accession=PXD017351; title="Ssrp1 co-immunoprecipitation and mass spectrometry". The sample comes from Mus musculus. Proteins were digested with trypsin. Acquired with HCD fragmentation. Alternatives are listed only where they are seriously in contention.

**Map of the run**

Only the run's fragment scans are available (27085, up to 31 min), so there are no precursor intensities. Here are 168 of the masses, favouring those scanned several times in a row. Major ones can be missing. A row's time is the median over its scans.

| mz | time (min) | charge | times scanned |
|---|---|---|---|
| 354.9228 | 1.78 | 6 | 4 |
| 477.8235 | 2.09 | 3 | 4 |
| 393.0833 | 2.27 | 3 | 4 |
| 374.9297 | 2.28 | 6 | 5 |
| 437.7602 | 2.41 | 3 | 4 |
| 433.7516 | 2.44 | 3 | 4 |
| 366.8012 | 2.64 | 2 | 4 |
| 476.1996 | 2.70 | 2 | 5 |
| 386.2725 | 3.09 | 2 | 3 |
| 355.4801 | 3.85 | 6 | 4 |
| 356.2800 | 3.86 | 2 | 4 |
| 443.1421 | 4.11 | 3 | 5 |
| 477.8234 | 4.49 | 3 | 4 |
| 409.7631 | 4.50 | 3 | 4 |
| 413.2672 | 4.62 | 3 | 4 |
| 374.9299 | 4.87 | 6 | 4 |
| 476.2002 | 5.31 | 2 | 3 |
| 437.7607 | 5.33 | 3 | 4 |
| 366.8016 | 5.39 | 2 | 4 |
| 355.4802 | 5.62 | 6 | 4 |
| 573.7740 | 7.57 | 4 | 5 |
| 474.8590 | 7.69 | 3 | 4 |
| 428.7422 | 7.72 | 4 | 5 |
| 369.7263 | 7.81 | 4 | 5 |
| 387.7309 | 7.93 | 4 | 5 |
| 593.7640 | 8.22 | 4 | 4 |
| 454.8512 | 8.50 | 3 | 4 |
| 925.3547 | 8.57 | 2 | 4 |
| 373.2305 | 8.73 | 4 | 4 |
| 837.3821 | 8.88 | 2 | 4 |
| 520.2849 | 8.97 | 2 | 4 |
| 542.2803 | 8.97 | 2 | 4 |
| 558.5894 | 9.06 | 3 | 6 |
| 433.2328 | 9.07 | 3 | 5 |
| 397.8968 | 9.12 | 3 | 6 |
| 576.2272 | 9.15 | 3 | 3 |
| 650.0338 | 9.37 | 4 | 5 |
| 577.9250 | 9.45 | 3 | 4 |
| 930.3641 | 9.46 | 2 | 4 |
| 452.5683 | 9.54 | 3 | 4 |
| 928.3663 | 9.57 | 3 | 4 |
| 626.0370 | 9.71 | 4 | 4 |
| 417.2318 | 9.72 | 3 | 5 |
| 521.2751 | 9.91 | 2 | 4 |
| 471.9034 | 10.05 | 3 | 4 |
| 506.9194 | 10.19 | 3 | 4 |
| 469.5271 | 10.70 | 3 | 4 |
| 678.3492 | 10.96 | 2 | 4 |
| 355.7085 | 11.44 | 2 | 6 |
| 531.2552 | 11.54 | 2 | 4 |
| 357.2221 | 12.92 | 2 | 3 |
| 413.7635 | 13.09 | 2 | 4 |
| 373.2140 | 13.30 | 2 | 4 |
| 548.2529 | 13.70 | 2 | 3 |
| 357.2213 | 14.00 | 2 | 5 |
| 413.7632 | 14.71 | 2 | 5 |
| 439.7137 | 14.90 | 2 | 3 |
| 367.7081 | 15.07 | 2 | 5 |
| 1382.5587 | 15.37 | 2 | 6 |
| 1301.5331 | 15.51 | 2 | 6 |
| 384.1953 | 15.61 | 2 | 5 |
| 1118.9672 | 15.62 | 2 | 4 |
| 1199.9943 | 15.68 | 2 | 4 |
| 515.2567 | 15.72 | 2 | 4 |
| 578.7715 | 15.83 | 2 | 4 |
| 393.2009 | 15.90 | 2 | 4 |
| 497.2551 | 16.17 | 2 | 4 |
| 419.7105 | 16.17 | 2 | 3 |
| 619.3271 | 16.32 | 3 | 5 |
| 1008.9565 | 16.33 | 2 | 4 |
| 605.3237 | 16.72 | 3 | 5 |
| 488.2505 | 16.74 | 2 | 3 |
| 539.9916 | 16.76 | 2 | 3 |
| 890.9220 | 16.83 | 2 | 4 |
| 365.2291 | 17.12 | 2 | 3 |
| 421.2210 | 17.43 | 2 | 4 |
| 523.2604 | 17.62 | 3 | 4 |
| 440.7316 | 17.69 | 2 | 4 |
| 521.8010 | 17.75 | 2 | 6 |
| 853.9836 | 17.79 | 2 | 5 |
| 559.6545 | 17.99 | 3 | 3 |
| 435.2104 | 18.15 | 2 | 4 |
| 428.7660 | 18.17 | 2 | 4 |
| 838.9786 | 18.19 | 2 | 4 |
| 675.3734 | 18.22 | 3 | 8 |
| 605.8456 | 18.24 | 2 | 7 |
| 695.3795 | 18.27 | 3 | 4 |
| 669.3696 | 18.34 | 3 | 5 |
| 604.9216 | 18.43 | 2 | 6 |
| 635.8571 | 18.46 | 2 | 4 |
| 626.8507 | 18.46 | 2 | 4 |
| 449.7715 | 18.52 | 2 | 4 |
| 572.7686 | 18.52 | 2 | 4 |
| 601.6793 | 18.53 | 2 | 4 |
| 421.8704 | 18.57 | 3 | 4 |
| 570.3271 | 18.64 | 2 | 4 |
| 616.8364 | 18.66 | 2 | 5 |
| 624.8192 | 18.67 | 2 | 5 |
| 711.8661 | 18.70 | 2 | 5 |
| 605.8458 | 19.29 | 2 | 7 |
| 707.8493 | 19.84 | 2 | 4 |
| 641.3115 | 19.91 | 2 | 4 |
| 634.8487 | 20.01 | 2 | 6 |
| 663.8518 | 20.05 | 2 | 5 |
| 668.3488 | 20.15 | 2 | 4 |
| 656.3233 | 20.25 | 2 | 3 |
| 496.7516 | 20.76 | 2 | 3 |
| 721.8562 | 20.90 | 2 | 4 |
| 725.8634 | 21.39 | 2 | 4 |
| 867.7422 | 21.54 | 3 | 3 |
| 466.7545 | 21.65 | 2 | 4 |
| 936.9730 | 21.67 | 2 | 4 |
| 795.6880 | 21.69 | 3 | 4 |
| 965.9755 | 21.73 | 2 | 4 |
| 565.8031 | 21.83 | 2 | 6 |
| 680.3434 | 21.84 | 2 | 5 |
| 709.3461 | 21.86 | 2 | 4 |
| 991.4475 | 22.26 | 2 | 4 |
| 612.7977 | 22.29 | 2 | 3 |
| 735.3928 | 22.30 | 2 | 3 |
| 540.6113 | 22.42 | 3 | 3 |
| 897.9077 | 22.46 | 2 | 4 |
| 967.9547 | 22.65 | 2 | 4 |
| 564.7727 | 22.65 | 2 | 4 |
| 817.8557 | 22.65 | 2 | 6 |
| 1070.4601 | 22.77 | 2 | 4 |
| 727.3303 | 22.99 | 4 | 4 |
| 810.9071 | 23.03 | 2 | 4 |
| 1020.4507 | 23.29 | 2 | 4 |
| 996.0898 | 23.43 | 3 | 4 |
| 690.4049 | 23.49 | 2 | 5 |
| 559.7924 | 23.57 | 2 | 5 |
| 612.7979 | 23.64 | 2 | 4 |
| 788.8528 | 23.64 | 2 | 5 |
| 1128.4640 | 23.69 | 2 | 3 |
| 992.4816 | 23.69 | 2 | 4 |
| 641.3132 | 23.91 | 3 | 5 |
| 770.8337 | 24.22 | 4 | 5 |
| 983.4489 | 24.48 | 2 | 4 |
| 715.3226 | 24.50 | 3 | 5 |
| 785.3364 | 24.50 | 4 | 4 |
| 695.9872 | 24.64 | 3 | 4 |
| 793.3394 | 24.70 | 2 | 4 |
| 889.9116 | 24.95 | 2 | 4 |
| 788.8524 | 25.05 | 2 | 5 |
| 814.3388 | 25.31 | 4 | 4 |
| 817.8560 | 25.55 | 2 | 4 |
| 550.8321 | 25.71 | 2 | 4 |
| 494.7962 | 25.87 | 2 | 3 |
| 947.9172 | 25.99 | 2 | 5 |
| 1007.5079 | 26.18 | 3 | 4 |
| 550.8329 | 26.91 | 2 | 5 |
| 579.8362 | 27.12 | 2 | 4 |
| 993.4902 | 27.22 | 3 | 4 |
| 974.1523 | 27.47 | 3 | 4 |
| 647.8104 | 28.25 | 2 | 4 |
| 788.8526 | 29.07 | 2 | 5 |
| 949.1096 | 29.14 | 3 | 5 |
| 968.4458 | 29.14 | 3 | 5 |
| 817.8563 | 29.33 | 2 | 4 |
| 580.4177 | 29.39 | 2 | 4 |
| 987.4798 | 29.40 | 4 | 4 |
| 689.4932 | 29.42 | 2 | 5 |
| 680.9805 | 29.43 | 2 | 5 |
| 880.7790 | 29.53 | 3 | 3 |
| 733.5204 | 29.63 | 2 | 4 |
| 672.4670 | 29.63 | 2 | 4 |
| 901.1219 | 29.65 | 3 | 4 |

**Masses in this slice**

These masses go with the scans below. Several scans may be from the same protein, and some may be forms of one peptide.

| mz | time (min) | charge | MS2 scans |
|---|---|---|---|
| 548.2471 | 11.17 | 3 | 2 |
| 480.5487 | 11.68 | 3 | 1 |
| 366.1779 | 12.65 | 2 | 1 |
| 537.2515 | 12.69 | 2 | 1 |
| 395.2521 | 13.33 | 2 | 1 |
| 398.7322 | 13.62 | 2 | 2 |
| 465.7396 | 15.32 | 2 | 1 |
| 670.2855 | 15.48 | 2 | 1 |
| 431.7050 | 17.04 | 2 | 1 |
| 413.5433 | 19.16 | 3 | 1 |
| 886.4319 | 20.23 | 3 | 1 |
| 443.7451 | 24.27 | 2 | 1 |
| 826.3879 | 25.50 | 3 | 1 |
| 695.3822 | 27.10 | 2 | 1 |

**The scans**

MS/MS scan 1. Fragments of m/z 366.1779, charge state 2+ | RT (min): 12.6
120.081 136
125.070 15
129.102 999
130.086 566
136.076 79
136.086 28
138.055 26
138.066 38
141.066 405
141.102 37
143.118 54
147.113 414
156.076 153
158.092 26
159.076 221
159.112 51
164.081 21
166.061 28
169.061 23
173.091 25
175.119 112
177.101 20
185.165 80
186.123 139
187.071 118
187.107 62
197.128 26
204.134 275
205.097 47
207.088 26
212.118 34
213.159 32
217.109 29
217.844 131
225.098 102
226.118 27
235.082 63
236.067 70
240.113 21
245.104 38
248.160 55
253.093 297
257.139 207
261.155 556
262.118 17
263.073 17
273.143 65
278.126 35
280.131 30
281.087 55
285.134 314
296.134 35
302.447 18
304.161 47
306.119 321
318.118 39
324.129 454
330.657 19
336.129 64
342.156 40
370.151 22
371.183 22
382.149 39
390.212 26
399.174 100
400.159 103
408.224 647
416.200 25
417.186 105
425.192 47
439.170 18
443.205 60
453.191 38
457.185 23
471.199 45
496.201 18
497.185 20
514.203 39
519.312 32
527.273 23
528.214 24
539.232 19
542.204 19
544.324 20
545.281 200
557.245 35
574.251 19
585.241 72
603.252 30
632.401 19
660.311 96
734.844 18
Ion assignments: 120.08 (imm(F)) | 129.10 (y1-H2O) | 130.09 (y1-NH3) | 147.11 (y1) | 159.08 (a2) | 169.06 (b2-H2O) | 177.10 (internal-FG-CO) | 186.12 (y2-H2O) | 187.07 (b2) | 187.11 (y2-NH3) | 204.13 (y2) | 205.10 (internal-FG) | 225.10 (internal-DH-CO) | 253.09 (internal-DH) | 257.14 (internal-HF-CO) | 261.16 (y3) | 262.12 (internal-FGG) | 273.14 (y5^2+) | 285.13 (internal-HF) | 296.13 (a3) | 306.12 (b3-H2O) | 324.13 (b3) | 330.66 (y6^2+) | 342.16 (internal-HFG) | 390.21 (y4-H2O) | 399.17 (internal-HFGG) | 400.16 (internal-DHF) | 408.22 (y4) | 443.21 (a4) | 453.19 (b4-H2O) | 457.19 (internal-DHFG) | 471.20 (b4) | 528.21 (b5) | 545.28 (y5) | 557.25 (a6) | 585.24 (b6) | 660.31 (y6)
Likeliest peptide: ADHFGGK
Estimated confidence: 75%

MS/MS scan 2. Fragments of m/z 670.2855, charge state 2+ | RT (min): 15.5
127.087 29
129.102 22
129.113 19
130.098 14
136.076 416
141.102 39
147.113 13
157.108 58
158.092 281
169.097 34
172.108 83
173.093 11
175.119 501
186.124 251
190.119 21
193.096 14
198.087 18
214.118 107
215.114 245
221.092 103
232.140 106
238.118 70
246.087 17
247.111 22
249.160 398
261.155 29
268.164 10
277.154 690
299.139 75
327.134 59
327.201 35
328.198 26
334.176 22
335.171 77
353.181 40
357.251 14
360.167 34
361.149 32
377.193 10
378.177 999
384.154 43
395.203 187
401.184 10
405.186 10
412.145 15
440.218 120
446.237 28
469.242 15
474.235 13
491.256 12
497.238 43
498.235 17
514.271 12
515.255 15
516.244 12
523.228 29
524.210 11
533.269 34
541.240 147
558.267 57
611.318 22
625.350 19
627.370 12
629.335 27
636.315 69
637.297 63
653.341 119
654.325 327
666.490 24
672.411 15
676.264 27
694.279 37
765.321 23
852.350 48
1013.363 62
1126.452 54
Ion assignments: 129.10 (y1-H2O) | 147.11 (y1) | 186.12 (a2) | 214.12 (b2) | 261.16 (y3) | 327.20 (b3) | 446.24 (y5) | 515.26 (y6-H2O) | 516.24 (y6-NH3) | 533.27 (y6) | 676.26 (y7-H2O) | 694.28 (y7) | 765.32 (y8) | 852.35 (y9) | 1013.36 (y10) | 1126.45 (y11)
Likeliest peptide: NVLC[+58.0055]SAC[+58.0055]SGQGGK
Estimated confidence: 90%

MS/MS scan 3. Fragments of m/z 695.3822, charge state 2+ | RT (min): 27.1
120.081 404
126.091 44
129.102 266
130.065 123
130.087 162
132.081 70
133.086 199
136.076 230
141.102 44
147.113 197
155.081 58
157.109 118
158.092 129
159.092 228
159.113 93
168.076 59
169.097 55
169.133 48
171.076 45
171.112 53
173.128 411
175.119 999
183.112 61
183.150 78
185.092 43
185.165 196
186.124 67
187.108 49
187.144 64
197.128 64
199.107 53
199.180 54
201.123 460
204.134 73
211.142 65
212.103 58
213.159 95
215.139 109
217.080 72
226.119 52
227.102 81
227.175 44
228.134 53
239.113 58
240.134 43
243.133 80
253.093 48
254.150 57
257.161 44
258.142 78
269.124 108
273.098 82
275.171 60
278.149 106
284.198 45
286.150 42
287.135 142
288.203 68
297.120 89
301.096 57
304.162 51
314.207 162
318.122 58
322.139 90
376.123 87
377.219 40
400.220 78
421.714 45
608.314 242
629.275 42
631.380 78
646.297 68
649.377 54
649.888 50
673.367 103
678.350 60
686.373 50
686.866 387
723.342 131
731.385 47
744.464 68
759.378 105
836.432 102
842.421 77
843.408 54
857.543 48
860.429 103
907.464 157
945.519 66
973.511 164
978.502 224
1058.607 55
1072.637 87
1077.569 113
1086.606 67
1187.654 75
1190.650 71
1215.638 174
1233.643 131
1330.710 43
Ion assignments: 157.11 (y1-H2O) | 158.09 (y1-NH3) | 175.12 (y1) | 286.15 (y2-H2O) | 287.14 (y2-NH3) | 301.10 (b2-NH3) | 304.16 (y2) | 318.12 (b2) | 400.22 (y3-NH3) | 421.71 (b7-H2O^2+) | 608.31 (b10^2+) | 629.28 (b5-NH3) | 631.38 (y5) | 646.30 (b5) | 686.37 (p-H2O^2+) | 686.87 (p-NH3^2+) | 731.39 (a6) | 744.46 (y6) | 759.38 (b6) | 842.42 (b7-H2O) | 843.41 (b7-NH3) | 857.54 (y7) | 860.43 (b7) | 945.52 (a8) | 973.51 (b8) | 1058.61 (a9) | 1072.64 (y9) | 1086.61 (b9) | 1215.64 (b10) | 1233.64 (y10)
Likeliest peptide: RC[+58.0055]NTLITLIER
Estimated confidence: 90%

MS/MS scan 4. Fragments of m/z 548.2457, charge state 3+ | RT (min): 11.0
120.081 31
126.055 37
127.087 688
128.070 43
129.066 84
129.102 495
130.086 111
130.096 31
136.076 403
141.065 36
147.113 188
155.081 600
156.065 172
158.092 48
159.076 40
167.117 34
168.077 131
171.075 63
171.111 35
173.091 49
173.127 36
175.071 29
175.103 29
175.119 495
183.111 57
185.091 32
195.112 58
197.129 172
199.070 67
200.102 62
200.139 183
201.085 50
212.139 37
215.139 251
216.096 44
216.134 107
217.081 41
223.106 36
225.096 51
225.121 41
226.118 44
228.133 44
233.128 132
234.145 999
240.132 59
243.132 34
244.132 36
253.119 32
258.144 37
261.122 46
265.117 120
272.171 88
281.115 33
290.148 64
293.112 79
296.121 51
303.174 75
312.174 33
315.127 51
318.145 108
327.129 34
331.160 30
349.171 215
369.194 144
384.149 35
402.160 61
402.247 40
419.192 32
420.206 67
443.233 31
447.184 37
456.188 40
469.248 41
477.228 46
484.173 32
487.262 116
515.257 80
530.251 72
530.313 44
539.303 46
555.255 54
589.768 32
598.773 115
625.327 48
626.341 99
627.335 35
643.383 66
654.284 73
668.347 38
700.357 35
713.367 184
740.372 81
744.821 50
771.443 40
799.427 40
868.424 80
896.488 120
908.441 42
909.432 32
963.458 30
Ion assignments: 127.09 (a2) | 136.08 (imm(Y)) | 155.08 (b2) | 158.09 (y1-NH3) | 175.12 (y1) | 228.13 (internal-GLG) | 233.13 (y4-NH3^2+) | 240.13 (internal-SGL-H2O) | 258.14 (internal-SGL) | 290.15 (a3) | 312.17 (y2) | 318.15 (b3) | 369.19 (y3) | 419.19 (a4) | 447.18 (b4) | 539.30 (y5) | 555.26 (y11^2+) | 589.77 (y12-H2O^2+) | 598.77 (y12^2+) | 626.34 (y6) | 654.28 (y13-H2O^2+) | 713.37 (y7) | 744.82 (y14^2+)
Likeliest peptide: GPYESGSS(+27.99)HSSGLGHR
Estimated confidence: 40%
Also possible: GPYESGS(+27.99)SHSSGLGHR (prob. 40%)
The fragments leave the site open.

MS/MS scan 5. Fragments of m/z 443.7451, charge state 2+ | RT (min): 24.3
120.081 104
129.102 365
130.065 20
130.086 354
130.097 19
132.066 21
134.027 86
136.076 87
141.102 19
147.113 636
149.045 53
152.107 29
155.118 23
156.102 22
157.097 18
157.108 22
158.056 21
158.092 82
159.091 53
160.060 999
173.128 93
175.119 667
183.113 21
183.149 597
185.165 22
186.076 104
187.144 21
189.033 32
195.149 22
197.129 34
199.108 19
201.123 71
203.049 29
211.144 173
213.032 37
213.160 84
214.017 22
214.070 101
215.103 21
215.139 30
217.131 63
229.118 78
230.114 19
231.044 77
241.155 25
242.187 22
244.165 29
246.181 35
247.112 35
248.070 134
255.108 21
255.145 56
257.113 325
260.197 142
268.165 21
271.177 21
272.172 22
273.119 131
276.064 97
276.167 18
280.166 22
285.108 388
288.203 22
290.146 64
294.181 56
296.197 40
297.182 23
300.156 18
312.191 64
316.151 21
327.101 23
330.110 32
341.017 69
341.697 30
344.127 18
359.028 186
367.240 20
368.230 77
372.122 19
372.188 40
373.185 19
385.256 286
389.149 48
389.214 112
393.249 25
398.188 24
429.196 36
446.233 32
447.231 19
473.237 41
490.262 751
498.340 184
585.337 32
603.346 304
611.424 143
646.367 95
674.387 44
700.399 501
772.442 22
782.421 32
Ion assignments: 157.11 (y1-H2O) | 158.09 (y1-NH3) | 175.12 (y1) | 248.07 (a2) | 271.18 (y2-NH3) | 276.06 (b2) | 288.20 (y2) | 368.23 (y3-NH3) | 372.12 (b3-NH3) | 385.26 (y3) | 389.15 (b3) | 498.34 (y4) | 611.42 (y5) | 772.44 (y6)
Likeliest peptide: NC[+58.0055]LLPLR
Estimated confidence: 90%

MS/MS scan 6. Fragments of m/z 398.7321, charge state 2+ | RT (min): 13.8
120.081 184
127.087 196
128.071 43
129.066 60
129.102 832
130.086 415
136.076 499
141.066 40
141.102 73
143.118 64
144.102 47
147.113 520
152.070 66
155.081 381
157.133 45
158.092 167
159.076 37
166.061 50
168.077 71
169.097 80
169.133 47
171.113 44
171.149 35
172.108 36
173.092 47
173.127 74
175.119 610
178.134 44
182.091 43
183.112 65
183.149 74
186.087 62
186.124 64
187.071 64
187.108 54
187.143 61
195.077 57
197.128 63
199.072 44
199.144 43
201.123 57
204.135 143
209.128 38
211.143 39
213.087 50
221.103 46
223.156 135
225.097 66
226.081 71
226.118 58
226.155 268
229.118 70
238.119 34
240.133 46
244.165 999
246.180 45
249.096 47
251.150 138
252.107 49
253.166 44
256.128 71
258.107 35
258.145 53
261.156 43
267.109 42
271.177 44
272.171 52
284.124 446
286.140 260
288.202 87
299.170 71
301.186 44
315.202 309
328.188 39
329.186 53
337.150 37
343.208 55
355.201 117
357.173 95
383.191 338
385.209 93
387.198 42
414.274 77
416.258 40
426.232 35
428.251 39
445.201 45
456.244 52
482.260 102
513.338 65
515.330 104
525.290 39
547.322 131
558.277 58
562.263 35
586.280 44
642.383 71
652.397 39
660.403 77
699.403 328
Ion assignments: 129.10 (y1-H2O) | 130.09 (y1-NH3) | 147.11 (y1) | 209.13 (b2-NH3) | 226.16 (b2) | 244.17 (y2) | 428.25 (a4) | 456.24 (b4)
Likeliest peptide: KPTEPPK
Estimated confidence: 40%
Also possible: PKTEPPK (prob. 5%)
These differ by one swap of neighbours.

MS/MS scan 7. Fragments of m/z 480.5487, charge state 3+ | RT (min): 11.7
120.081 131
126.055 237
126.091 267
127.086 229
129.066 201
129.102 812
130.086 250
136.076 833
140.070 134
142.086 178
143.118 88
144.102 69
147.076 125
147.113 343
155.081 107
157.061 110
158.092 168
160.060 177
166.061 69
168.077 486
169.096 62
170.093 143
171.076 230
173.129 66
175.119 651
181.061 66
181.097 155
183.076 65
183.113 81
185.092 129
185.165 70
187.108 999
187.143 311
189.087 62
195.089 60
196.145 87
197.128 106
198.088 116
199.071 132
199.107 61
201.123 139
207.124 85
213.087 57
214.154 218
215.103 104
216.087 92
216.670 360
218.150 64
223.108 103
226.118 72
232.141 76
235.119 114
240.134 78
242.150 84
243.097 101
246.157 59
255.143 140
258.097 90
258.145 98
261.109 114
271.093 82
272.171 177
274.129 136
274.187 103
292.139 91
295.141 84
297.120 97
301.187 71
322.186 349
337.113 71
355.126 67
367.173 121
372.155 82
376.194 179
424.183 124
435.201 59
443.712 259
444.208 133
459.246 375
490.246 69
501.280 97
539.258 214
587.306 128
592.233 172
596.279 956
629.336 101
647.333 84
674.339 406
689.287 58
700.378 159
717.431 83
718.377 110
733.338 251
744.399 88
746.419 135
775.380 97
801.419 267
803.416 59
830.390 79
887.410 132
Ion assignments: 136.08 (imm(Y)) | 158.09 (y1-NH3) | 175.12 (y1) | 198.09 (b2-H2O) | 199.07 (b2-NH3) | 232.14 (y2) | 292.14 (internal-GPH) | 367.17 (y7^2+) | 372.16 (b4-H2O) | 376.19 (y4) | 435.20 (y9-H2O^2+) | 444.21 (y9^2+) | 539.26 (y5) | 592.23 (b6-H2O) | 596.28 (y6) | 689.29 (b7-H2O) | 733.34 (y7) | 830.39 (y8) | 887.41 (y9)
Likeliest peptide: QSSSYGPHGYGSGR
Estimated confidence: 99%

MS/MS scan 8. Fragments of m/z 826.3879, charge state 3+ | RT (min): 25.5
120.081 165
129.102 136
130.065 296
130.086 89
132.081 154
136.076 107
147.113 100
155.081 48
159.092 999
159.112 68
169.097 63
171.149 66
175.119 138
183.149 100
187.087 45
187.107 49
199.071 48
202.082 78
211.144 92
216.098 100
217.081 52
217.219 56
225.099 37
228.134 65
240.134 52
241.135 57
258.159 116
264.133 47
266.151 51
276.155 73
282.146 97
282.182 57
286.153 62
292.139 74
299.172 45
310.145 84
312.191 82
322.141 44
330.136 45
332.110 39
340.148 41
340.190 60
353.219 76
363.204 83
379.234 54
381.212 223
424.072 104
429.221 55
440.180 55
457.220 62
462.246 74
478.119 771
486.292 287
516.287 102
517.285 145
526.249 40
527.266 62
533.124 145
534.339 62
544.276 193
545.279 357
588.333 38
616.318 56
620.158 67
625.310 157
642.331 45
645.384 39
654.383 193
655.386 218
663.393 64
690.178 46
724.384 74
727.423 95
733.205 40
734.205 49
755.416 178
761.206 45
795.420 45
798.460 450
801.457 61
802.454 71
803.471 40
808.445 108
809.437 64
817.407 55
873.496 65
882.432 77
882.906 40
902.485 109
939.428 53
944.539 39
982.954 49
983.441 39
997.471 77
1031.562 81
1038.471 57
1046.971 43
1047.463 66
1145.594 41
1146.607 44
Ion assignments: none
Likeliest peptide: no peptide assigned

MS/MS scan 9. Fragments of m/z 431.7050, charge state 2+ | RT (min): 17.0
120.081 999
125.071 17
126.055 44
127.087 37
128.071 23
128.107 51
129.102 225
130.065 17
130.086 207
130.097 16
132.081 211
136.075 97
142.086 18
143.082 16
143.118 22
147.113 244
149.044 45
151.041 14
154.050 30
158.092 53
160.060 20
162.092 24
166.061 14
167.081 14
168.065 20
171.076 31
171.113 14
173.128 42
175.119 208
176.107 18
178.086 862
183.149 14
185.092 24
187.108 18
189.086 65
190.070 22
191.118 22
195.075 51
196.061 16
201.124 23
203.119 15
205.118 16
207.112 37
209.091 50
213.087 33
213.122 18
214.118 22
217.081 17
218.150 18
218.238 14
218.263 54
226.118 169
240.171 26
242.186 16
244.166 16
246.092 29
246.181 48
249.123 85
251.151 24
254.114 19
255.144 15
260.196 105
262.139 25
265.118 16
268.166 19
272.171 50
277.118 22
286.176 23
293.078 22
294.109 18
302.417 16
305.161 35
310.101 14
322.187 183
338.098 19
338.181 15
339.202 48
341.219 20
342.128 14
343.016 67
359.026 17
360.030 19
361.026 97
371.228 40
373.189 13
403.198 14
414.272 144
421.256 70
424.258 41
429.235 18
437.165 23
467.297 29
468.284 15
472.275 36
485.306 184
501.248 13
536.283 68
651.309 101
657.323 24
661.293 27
Ion assignments: 120.08 (imm(F)) | 158.09 (y1-NH3) | 175.12 (y1) | 195.08 (b2-NH3) | 305.16 (y2-NH3) | 310.10 (b3-NH3) | 322.19 (y2) | 421.26 (y3) | 536.28 (y4) | 651.31 (y5)
Likeliest peptide: NPDDVFR
Estimated confidence: 85%

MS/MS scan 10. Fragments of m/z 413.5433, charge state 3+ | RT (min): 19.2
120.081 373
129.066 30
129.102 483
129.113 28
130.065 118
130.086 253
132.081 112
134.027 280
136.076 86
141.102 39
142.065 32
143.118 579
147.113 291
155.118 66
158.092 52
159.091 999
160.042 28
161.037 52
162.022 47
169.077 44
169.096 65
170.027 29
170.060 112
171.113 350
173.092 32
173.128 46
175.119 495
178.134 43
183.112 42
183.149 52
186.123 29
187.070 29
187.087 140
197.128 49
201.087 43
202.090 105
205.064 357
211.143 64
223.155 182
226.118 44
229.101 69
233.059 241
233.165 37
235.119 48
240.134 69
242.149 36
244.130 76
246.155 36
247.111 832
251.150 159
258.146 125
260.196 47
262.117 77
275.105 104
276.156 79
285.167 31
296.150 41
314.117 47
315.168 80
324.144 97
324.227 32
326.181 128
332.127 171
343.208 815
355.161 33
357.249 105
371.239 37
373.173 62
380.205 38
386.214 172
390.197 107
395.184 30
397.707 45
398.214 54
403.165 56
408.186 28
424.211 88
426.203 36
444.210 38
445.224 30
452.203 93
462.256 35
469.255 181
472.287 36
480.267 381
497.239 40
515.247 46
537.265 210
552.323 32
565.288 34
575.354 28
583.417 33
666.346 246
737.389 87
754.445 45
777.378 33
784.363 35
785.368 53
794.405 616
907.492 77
Ion assignments: 129.11 (imm(R)) | 143.12 (a2) | 158.09 (y1-NH3) | 159.09 (imm(W)) | 171.11 (b2) | 175.12 (y1) | 242.15 (internal-IGA) | 246.16 (y2) | 314.12 (b3-H2O) | 326.18 (y3-NH3) | 332.13 (b3) | 343.21 (y3) | 395.18 (internal-AWH) | 397.71 (y7^2+) | 403.17 (internal-AC[+58.0055]IG) | 452.20 (internal-GAWH) | 462.26 (y4-H2O) | 480.27 (y4) | 666.35 (y5) | 737.39 (y6) | 777.38 (y7-NH3) | 794.41 (y7) | 907.49 (y8)
Likeliest peptide: VAC[+58.0055]IGAWHPAR
Estimated confidence: 90%

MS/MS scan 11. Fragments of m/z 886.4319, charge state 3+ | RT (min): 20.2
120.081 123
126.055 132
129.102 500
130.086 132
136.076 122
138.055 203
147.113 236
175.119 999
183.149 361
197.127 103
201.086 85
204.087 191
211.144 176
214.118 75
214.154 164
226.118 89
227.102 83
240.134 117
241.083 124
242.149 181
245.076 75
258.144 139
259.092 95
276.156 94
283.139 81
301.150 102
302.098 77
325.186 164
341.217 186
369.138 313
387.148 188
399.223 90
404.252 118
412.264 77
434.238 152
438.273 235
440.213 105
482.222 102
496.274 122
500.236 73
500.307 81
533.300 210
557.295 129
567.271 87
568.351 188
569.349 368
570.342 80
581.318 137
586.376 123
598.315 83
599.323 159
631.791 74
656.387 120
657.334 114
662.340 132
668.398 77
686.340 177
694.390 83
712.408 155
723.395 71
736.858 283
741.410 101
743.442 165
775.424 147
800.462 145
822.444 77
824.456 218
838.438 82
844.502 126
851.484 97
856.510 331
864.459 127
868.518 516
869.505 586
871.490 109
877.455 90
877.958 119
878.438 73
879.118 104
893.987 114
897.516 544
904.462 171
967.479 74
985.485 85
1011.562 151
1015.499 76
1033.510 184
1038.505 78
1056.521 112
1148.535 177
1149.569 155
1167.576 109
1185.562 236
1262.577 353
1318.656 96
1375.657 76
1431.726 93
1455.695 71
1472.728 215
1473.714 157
Ion assignments: 129.10 (y1-H2O) | 130.09 (y1-NH3) | 147.11 (y1) | 241.08 (b2-H2O) | 258.14 (y2-H2O) | 259.09 (b2) | 276.16 (y2) | 325.19 (internal-PLN) | 369.14 (b3-H2O) | 387.15 (b3) | 404.25 (y3) | 440.21 (internal-PLND) | 482.22 (b4-H2O) | 500.24 (b4) | 533.30 (y4) | 631.79 (y10^2+) | 662.34 (y5) | 723.40 (b6-H2O) | 736.86 (y12^2+) | 741.41 (b6) | 775.42 (y6) | 838.44 (b7-H2O) | 904.46 (y7) | 967.48 (b8-H2O) | 985.49 (b8) | 1015.50 (y8-H2O) | 1033.51 (y8) | 1038.51 (b9-H2O) | 1056.52 (b9) | 1148.54 (y9) | 1185.56 (b10) | 1262.58 (y10) | 1375.66 (y11) | 1455.70 (y12-NH3) | 1472.73 (y12)
Likeliest peptide: EEQLKIDEAEPLNDEELEEKEK
Estimated confidence: 99%

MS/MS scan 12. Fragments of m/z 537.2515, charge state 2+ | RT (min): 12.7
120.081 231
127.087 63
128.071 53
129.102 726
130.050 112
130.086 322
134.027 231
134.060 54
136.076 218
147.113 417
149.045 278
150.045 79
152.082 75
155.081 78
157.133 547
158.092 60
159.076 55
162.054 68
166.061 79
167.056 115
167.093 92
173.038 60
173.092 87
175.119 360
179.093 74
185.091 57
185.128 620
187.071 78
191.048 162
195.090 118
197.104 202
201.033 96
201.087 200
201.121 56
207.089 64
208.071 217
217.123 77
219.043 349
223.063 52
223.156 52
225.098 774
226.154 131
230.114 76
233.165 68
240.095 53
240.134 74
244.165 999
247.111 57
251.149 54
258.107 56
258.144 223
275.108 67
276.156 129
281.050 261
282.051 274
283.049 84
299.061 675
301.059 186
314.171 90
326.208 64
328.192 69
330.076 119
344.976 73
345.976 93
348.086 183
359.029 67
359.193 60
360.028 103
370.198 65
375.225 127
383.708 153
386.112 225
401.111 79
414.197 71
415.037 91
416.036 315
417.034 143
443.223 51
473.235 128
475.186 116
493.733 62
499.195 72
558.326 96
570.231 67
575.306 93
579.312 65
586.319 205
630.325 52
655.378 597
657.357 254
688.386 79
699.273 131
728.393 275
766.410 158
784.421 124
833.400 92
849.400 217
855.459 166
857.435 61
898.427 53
Ion assignments: 129.10 (y1-H2O) | 130.09 (y1-NH3) | 147.11 (y1) | 197.10 (a2) | 207.09 (b2-H2O) | 225.10 (b2) | 258.14 (y2-H2O) | 276.16 (y2) | 375.23 (y3) | 386.11 (b3) | 493.73 (y8^2+) | 499.20 (b4) | 570.23 (b5) | 575.31 (y5) | 688.39 (y6) | 699.27 (b6) | 849.40 (y7)
Likeliest peptide: SHC[+58.0055]IAEVEK
Estimated confidence: 90%

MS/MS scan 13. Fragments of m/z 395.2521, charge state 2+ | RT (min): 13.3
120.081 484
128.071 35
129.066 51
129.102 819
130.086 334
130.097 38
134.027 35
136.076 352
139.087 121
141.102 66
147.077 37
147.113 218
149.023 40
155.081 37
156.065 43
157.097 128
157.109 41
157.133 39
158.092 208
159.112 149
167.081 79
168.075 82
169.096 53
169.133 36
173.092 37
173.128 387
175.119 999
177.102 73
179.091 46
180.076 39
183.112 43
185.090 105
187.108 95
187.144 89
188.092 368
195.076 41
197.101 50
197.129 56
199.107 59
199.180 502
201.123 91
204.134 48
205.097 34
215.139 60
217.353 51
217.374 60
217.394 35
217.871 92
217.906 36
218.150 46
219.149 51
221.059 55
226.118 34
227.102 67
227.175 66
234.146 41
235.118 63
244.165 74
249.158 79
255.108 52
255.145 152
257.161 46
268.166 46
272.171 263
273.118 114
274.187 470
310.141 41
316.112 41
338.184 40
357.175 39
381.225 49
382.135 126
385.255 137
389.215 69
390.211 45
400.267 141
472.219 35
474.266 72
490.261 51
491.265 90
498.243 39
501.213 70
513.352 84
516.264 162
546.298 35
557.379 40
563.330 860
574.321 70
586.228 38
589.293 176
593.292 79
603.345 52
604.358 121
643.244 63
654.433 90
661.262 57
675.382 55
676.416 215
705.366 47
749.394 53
Ion assignments: none
Likeliest peptide: unidentified

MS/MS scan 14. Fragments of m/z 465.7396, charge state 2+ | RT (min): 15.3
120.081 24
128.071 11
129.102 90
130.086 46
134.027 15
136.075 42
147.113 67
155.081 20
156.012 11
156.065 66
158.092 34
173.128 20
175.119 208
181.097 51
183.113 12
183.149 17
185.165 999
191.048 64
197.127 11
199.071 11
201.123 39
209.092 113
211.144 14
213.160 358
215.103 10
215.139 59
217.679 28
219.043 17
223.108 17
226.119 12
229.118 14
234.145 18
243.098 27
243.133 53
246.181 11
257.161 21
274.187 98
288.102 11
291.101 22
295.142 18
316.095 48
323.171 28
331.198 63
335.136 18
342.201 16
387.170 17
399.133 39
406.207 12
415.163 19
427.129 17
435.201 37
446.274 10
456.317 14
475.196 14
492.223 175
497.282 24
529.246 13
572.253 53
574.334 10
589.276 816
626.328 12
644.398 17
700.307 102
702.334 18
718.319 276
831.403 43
Ion assignments: 155.08 (internal-PG) | 158.09 (y1-NH3) | 175.12 (y1) | 185.17 (a2) | 191.05 (internal-GC[+58.0055]-CO) | 213.16 (b2) | 215.14 (internal-IE-CO) | 219.04 (internal-GC[+58.0055]) | 243.13 (internal-IE) | 257.16 (y2-NH3) | 274.19 (y2) | 295.14 (y5^2+) | 316.10 (internal-PGC[+58.0055]) | 342.20 (b3) | 415.16 (internal-PGC[+58.0055]V) | 435.20 (y3) | 475.20 (y4-NH3) | 492.22 (y4) | 572.25 (y5-NH3) | 589.28 (y5) | 700.31 (y6-H2O) | 718.32 (y6) | 831.40 (y7)
Likeliest peptide: VIEPGC[+58.0055]VR
Estimated confidence: 90%

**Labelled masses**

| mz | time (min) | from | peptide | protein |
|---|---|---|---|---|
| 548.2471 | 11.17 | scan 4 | GPYESGSS(+27.99)HSSGLGHR (site uncertain) | HRNR of Homo sapiens, a contaminant |
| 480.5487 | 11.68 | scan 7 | QSSSYGPHGYGSGR | HRNR of Homo sapiens, a contaminant |
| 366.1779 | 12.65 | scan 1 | ADHFGGK (uncertain) | - |
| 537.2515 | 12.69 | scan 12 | SHC[+58.0055]IAEVEK | ALB of Bos taurus, a contaminant |
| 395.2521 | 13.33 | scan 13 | unlabelled | - |
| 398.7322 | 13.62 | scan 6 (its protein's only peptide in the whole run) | KPTEPPK (only a guess) | Fam193a, if the peptide is right (rests on one peptide) |
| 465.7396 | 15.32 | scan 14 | VIEPGC[+58.0055]VR | Dnaja2 |
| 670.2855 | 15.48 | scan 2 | NVLC[+58.0055]SAC[+58.0055]SGQGGK | Dnaja2 |
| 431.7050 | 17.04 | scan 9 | NPDDVFR | Dnajb6 |
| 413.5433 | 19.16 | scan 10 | VAC[+58.0055]IGAWHPAR | Rpl3 (or a close relative) |
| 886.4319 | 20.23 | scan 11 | EEQLKIDEAEPLNDEELEEKEK | Smarca5 |
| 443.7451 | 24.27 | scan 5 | NC[+58.0055]LLPLR | Dnmt3l |
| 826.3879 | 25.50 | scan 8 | unlabelled | - |
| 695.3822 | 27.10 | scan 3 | RC[+58.0055]NTLITLIER | Smarca5 |

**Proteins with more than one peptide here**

- Scans 2 and 14: 2 peptides of DnaJ homolog subfamily A member 2 (Dnaja2, Q9QYJ0). These scans cover residues 140-152 and 303-310 of its 412 residues.
- Scans 3 and 11: 2 peptides of SWI/SNF-related matrix-associated actin-dependent regulator of chromatin subfamily A member 5 (Smarca5, Q91ZW3). These scans cover residues 814-835 and 999-1009 of its 1051 residues.
- Scans 4 and 7: 2 peptides of Hornerin (HRNR, Q86YZ3, Homo sapiens), a common contaminant. These scans cover residues 554-567 and 1508-1523 of its 2850 residues.